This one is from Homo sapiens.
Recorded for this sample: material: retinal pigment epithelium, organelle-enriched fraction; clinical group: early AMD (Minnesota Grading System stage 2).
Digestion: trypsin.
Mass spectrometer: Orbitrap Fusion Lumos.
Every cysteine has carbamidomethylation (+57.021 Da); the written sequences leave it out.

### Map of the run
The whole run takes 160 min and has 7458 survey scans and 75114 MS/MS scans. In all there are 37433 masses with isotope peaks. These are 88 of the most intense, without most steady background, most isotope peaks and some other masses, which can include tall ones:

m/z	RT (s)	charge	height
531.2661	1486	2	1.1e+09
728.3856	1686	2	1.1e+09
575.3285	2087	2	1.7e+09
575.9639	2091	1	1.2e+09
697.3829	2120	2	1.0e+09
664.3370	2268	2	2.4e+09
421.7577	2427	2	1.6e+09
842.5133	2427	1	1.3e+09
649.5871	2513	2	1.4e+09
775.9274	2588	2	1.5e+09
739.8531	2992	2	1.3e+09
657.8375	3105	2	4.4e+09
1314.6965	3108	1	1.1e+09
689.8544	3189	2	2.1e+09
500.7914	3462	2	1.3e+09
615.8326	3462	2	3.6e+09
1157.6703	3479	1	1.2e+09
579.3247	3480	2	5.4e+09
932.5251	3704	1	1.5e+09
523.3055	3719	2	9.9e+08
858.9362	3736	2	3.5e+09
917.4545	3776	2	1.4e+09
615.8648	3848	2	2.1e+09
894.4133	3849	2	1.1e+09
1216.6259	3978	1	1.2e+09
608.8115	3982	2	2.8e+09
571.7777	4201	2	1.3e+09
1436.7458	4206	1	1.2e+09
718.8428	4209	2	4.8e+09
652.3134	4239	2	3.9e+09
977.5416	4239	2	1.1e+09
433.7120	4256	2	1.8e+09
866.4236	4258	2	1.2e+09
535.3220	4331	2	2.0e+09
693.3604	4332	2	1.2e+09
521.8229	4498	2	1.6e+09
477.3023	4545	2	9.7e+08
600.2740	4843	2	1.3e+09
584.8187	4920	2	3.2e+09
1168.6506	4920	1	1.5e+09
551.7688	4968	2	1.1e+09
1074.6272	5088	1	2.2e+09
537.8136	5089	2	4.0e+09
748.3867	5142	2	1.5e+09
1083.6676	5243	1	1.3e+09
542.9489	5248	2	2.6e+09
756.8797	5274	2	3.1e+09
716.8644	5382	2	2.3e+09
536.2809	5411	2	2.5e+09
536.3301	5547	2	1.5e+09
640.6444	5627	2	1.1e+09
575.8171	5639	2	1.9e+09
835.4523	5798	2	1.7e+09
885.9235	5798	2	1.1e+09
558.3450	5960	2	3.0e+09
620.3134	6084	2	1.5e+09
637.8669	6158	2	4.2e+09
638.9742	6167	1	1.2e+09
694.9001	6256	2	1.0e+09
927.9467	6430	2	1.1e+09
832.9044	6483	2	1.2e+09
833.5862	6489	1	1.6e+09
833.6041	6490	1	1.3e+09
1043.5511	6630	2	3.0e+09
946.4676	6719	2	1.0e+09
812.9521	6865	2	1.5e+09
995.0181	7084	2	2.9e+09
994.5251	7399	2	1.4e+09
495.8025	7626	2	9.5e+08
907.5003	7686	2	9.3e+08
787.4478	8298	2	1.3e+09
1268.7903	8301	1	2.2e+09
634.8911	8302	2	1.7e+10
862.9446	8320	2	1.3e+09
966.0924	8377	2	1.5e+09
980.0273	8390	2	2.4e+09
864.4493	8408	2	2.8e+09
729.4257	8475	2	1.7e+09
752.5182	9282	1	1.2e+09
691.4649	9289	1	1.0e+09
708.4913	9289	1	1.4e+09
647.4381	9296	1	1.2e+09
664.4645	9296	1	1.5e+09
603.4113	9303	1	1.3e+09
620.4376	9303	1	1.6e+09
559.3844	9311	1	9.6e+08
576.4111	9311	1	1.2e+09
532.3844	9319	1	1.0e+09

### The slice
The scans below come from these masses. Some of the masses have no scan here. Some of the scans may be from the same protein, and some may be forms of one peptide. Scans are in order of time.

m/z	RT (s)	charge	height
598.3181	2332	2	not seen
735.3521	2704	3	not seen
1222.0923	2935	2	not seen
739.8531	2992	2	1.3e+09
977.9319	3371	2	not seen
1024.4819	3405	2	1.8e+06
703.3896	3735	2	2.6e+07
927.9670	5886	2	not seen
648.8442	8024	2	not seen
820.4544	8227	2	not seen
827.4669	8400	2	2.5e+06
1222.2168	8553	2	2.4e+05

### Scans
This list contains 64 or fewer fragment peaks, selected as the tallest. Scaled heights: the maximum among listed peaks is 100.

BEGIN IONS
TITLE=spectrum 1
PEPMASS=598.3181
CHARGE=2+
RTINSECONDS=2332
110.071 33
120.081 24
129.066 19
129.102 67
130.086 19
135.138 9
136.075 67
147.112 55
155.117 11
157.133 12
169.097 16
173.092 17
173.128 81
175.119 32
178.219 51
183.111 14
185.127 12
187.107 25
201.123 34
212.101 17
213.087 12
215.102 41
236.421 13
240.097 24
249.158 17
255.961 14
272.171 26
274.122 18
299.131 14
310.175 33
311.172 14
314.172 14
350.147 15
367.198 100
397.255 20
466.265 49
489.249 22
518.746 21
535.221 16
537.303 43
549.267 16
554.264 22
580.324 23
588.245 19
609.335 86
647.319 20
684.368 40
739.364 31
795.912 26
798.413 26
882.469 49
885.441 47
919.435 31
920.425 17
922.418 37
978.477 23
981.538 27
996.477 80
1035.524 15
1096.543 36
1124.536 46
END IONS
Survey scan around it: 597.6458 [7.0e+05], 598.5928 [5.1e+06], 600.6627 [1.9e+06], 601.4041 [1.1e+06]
Call: VDVSSVPDHLK
Certainty: secure, 99%
From: Intermembrane lipid transfer protein VPS13C (VPS13C, Q709C8)
Peak assignments:
immonium H 110.07
y1-H2O 129.10
y1-NH3 130.09
y1 147.11
a2 187.11
b2 215.10
b3 314.17
internal PDH 350.15
y3 397.26
y5 609.34
y8 882.47
y9 981.54

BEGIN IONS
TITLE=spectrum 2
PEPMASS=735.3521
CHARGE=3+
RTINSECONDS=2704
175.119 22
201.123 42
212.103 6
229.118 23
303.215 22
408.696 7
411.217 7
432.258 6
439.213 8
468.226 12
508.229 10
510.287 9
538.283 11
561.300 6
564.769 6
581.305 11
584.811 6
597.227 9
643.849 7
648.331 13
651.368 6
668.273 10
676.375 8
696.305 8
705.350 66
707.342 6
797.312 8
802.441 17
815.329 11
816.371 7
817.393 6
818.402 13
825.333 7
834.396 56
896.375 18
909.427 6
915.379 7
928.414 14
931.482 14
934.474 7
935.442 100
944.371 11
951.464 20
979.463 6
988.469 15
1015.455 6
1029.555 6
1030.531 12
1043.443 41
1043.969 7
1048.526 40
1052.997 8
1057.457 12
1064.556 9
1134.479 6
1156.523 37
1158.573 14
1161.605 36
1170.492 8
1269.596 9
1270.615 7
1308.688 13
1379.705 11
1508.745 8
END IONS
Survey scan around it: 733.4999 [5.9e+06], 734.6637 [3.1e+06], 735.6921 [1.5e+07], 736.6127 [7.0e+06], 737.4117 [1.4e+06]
Call: VEGTDGHEAFLLTEGSEEKR
Certainty: secure, 99%
From: Mitofusin-2 (MFN2, O95140)
Peak assignments:
y1 175.12
a2 201.12
b2 229.12
y2 303.22
y7-H2O²⁺ 408.70
y3 432.26
y8²⁺ 468.23
y4 561.30
y10²⁺ 581.31
y5 648.33
b7 696.31
y6 705.35
y7-H2O 816.37
b8 825.33
y7 834.40
b9 896.38
y16²⁺ 909.43
y8 935.44
y17-NH3²⁺ 951.46
y18-H2O²⁺ 979.46
y18²⁺ 988.47
b19²⁺ 1015.46
y9-H2O 1030.53
b10 1043.44
y19-H2O²⁺ 1043.97
y9 1048.53
y19²⁺ 1053.00
b11 1156.52
y10 1161.61
b12 1269.60
y11 1308.69
y12 1379.71
y13 1508.75

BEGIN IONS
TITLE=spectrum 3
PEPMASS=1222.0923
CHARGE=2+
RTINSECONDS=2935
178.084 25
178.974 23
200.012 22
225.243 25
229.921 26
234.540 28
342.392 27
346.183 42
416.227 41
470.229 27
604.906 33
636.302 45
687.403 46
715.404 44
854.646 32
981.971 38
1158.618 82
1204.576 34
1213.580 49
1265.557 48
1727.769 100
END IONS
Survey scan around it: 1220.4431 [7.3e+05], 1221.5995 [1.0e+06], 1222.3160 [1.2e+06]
Call: KVDVSSVPDHLKEQEDWTDSK picked at isotope +1
Certainty: uncertain, 60%
From: Intermembrane lipid transfer protein VPS13C (VPS13C, Q709C8), if the peptide is right
Peak assignments:
y5 636.30
a7 687.40
b7 715.40
y10 1265.56
y14 1727.77

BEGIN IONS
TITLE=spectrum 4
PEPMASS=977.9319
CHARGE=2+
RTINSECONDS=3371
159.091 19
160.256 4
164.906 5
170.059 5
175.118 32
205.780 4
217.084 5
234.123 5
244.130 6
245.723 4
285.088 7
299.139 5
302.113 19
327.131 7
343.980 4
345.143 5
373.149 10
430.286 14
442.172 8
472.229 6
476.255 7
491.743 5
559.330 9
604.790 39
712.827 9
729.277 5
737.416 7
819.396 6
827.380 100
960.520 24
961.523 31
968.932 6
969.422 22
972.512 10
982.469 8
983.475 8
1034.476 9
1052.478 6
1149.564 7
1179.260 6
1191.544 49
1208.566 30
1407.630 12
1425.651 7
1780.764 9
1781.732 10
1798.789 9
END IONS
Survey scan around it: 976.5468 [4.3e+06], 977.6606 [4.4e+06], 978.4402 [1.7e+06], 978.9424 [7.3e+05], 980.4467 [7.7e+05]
Call: WDASASEPEYMEEVRR
Certainty: secure, 99%
From: Mitofusin-2 (MFN2, O95140)
Peak assignments:
immonium W 159.09
y1 175.12
internal SE 217.08
b2 302.11
b3 373.15
y3 430.29
b4-H2O 442.17
y4 559.33
y9²⁺ 604.79
y11²⁺ 712.83
b7-H2O 729.28
y14²⁺ 827.38
precursor-H2O²⁺ 968.93
precursor-NH3²⁺ 969.42
y7 982.47
y7+i 983.48
y9-NH3 1191.54
y9 1208.57
y11-NH3 1407.63
b15 1780.76

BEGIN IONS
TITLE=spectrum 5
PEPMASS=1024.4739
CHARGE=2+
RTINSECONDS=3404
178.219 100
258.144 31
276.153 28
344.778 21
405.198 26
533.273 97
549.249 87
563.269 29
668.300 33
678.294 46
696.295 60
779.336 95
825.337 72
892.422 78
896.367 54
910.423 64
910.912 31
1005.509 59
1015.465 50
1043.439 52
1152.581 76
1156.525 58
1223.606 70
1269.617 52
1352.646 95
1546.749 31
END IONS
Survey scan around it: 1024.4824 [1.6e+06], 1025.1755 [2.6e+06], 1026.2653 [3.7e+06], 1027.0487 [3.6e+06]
Against scan 2, this peptide measures about 156.10 Da lighter. The peaks in common include that scan's b7, b8, b9, b10, b11 and b12. Moved by the same mass: that scan's y3 to 276.15 (y2 here), y4 to 405.20 (y3 here), y6 to 549.25 (y5 here), y7 to 678.29 (y6 here), y8 to 779.34 (y7 here).
Call: VEGTDGHEAFLLTEGSEEK
Certainty: secure, 99%
From: Mitofusin-2 (MFN2, O95140)
Peak assignments:
a3 258.14
y2 276.15
y3 405.20
y5 549.25
a7 668.30
y6 678.29
b7 696.30
y7 779.34
b8 825.34
y8 892.42
b9 896.37
y17²⁺ 910.42
y9 1005.51
precursor-H2O²⁺ 1015.47
b10 1043.44
y10 1152.58
b11 1156.53
y11 1223.61
b12 1269.62
y12 1352.65
y14 1546.75

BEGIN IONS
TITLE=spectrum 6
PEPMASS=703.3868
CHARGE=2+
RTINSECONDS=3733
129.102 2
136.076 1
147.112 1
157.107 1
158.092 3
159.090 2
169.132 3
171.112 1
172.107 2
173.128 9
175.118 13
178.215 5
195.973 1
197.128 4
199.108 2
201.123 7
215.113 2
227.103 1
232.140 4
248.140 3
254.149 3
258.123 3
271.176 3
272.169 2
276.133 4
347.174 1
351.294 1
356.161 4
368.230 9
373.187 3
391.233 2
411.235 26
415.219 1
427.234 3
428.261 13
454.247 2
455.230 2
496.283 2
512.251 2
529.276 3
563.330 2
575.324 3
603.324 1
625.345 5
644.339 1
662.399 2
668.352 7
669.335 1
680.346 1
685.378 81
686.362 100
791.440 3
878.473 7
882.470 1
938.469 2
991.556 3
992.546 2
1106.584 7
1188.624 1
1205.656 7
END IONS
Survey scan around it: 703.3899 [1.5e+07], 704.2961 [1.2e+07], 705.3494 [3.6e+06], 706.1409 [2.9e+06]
Call: TVVDLSEVYKPR
Certainty: secure, 99%
From: Coiled-coil domain-containing protein 93 (CCDC93, Q567U6)
Peak assignments:
immonium Y 136.08
y1-H2O 157.11
y1-NH3 158.09
a2 173.13
y1 175.12
b2 201.12
y2 272.17
b4 415.22
y8²⁺ 496.28
y4 563.33
y10²⁺ 603.32
y5 662.40
y6 791.44
y7 878.47
y8 991.56
y9 1106.58
y10-NH3 1188.62
y10 1205.66

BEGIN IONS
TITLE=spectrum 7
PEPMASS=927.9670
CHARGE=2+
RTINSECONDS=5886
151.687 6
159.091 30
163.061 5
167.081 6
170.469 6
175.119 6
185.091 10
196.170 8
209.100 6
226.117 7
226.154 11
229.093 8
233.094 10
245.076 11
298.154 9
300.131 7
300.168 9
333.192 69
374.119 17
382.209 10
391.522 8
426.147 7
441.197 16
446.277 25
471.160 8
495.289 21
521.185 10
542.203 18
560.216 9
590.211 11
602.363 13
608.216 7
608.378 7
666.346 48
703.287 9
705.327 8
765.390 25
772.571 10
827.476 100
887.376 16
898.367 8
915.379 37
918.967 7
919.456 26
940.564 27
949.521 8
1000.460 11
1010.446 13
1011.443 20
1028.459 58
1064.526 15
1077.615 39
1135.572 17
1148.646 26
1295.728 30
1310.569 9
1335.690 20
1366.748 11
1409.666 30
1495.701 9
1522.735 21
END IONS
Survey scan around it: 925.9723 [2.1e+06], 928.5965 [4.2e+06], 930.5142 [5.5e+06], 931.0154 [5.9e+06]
Call: EMNNAFAHLPQGVIWK
Certainty: secure, 99%
From: UDP-glucuronosyltransferase 3A2 (UGT3A2, Q3SY77)
Peak assignments:
immonium W 159.09
internal PQ 226.12
internal NN 229.09
a2 233.09
internal NNA 300.13
internal IW 300.17
y2 333.19
internal PQGV 382.21
y3 446.28
b4-H2O 471.16
internal PQGVI 495.29
b5-H2O 542.20
b5 560.22
y5 602.36
b13²⁺ 705.33
y7 827.48
a8 887.38
b8-NH3 898.37
b8 915.38
precursor-H2O²⁺ 918.97
precursor-NH3²⁺ 919.46
y8 940.56
a9 1000.46
b9-H2O 1010.45
b9-NH3 1011.44
b9 1028.46
y9 1077.62
y10 1148.65
y11 1295.73
b12 1310.57
y12 1366.75
b13 1409.67
b14 1522.74

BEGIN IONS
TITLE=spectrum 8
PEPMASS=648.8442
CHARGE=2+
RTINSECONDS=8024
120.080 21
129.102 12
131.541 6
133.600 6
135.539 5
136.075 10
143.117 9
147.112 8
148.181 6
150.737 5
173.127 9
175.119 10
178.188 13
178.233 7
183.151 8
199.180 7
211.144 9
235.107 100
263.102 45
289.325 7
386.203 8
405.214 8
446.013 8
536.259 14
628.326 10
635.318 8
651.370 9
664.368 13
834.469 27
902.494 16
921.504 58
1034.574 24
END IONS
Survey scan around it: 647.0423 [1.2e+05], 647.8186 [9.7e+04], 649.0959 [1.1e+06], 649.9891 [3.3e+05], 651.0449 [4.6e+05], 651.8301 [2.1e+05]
Call: DFLSGIQIEFK
Certainty: secure, 99%
From: Intermembrane lipid transfer protein VPS13C (VPS13C, Q709C8)
Peak assignments:
immonium F 120.08
y1-H2O 129.10
y1 147.11
a2 235.11
b2 263.10
internal SGIQ 386.20
y3-H2O 405.21
y5 664.37
y7 834.47
y8 921.50
y9 1034.57

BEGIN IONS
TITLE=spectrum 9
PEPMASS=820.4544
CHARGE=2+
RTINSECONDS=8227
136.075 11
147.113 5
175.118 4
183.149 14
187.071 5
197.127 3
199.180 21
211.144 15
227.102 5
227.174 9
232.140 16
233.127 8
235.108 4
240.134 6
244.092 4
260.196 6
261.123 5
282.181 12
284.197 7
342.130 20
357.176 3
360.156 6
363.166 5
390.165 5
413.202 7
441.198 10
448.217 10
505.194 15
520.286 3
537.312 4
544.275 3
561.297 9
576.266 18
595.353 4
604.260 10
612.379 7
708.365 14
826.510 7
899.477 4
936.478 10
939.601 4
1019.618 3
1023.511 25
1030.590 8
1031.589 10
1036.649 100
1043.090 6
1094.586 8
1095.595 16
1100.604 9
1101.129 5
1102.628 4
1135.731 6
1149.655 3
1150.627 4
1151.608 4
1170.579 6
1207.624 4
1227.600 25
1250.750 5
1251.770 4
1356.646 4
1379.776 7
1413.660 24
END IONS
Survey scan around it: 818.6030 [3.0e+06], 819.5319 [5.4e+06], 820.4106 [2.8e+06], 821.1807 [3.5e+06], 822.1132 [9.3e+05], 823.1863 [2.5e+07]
Call: YPEDVPITLPNLLR
Certainty: secure, 99%
From: Thioredoxin domain-containing protein 11 (TXNDC11, Q6PKC3)
Peak assignments:
immonium Y 136.08
y1 175.12
a2 233.13
b2 261.12
internal PED 342.13
b3 390.17
internal PEDV 441.20
b4 505.19
a5 576.27
y5-NH3 595.35
b5 604.26
y5 612.38
y7 826.51
y8 939.60
y9-NH3 1019.62
y9 1036.65
y10 1135.73
y11 1250.75
y12 1379.78

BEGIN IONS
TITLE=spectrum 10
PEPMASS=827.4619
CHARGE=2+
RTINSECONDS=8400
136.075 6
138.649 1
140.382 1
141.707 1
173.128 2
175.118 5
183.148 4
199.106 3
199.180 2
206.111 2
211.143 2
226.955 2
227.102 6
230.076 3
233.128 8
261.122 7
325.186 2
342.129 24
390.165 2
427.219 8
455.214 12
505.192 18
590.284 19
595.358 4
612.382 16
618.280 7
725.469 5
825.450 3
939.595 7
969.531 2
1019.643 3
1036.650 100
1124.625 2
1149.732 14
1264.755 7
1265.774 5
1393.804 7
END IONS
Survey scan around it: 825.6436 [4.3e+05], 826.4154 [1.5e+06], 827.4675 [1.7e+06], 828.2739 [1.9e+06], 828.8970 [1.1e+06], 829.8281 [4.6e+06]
Call: unknown

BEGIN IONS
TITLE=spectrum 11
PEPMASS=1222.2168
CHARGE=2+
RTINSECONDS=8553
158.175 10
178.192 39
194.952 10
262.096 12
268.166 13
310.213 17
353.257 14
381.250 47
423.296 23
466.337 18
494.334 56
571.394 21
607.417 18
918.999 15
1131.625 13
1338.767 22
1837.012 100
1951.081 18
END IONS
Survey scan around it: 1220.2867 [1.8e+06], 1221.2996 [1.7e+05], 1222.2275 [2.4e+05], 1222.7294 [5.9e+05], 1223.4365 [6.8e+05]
Call: APVIIIPQSSVSPNAVIADLGLIR
Certainty: probable, 90%
From: Intermembrane lipid transfer protein VPS13C (VPS13C, Q709C8)
Peak assignments:
b3 268.17
internal PVI 310.21
a4 353.26
b4 381.25
internal PVII 423.30
a5 466.34
b5 494.33
y5 571.39
b6 607.42
y18²⁺ 919.00
y13 1338.77
y18 1837.01

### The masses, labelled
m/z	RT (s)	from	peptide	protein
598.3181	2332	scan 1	VDVSSVPDHLK	VPS13C
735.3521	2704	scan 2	VEGTDGHEAFLLTEGSEEKR	MFN2
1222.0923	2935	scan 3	KVDVSSVPDHLKEQEDWTDSK picked at isotope +1 (uncertain)	VPS13C, if the peptide is right
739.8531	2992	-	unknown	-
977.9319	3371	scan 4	WDASASEPEYMEEVRR	MFN2
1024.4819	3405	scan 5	VEGTDGHEAFLLTEGSEEK	MFN2
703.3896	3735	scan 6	TVVDLSEVYKPR	CCDC93
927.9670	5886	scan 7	EMNNAFAHLPQGVIWK	UGT3A2
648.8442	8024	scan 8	DFLSGIQIEFK	VPS13C
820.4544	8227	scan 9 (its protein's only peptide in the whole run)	YPEDVPITLPNLLR	TXNDC11 (rests on one peptide)
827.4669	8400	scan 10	unknown	-
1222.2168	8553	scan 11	APVIIIPQSSVSPNAVIADLGLIR	VPS13C

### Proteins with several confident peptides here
- Scans 1, 8 and 11: 3 peptides of Intermembrane lipid transfer protein VPS13C (VPS13C, Q709C8). These scans cover residues 1762-1785, 1908-1918 and 3182-3192 of its 3753 residues. Scan 3 may belong here too.
- Scans 2, 4 and 5: 3 peptides of Mitofusin-2 (MFN2, O95140). These scans cover residues 136-155 and 260-275 of its 757 residues.